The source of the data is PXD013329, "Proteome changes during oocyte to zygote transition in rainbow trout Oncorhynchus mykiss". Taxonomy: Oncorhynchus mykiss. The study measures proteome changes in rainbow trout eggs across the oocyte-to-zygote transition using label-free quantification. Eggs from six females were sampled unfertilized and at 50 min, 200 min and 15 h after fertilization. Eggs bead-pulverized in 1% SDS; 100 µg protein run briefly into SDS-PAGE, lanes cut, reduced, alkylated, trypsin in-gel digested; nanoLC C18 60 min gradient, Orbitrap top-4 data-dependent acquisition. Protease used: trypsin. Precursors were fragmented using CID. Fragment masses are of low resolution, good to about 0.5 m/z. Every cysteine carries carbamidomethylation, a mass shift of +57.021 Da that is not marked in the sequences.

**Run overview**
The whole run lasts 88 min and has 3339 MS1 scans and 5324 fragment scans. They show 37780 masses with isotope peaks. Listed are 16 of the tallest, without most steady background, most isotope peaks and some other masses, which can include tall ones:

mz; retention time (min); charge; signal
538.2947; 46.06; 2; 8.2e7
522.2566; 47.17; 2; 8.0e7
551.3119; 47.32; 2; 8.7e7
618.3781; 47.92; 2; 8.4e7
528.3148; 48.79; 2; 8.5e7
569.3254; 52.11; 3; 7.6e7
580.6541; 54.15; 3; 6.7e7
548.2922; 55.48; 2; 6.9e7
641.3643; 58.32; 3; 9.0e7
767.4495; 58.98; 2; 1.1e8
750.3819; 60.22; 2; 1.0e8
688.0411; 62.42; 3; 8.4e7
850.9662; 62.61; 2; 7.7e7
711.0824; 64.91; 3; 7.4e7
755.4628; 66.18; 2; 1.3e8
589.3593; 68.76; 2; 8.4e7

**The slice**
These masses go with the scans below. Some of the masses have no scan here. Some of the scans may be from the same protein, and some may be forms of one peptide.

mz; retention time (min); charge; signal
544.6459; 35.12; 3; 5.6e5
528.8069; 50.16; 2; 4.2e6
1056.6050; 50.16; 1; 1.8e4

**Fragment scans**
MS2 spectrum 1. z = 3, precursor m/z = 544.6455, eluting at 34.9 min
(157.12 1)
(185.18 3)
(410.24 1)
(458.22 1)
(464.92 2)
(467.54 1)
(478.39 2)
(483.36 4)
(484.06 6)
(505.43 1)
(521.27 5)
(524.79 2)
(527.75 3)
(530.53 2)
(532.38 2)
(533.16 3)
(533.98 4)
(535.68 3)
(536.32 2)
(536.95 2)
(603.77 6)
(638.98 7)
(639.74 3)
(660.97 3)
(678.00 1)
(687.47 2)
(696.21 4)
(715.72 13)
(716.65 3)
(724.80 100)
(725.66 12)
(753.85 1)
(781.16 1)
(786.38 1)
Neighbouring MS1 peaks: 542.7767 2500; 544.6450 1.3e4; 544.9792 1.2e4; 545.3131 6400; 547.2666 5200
Ranking: no reliable match

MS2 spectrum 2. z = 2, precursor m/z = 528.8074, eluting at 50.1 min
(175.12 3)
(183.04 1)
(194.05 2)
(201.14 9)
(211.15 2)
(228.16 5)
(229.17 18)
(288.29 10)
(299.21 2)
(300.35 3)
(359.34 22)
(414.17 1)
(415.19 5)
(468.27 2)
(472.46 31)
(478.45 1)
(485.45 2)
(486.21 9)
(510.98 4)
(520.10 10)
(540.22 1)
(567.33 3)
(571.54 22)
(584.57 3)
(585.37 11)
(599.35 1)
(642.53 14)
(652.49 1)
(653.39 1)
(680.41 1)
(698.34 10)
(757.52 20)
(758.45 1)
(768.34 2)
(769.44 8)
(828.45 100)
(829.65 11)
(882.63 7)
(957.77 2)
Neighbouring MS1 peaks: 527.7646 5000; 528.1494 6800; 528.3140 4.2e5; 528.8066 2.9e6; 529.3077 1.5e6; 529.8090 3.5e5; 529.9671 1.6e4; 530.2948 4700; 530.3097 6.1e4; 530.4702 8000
Ranking:
#1 VEAGELVIAR	0.98
Protein: MAGUK p55 scaffold protein 2a (mpp2a, A0A8C7UHY3)
Interpreted peaks:
- y(1)+, 175.12
- a(2)+, 201.14
- y(2)-H2O+, 228.16
- b(2)+, 229.17
- b(3)+, 300.35
- y(3)+, 359.34
- y(8)++, 415.19
- b(5)-H2O+, 468.27
- b(5)+, 486.21
- parent-H2O++, 520.10
- y(5)+, 571.54
- b(6)+, 599.35
- b(7)+, 698.34
- y(7)+, 757.52
- y(7)+ 13C, 758.45
- y(8)+, 828.45
- b(9)+, 882.63

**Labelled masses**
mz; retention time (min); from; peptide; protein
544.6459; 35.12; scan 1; unknown; -
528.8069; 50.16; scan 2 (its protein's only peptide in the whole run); VEAGELVIAR; mpp2a (rests on one peptide)
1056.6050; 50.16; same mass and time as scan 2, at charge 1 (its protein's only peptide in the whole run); VEAGELVIAR; mpp2a (rests on one peptide)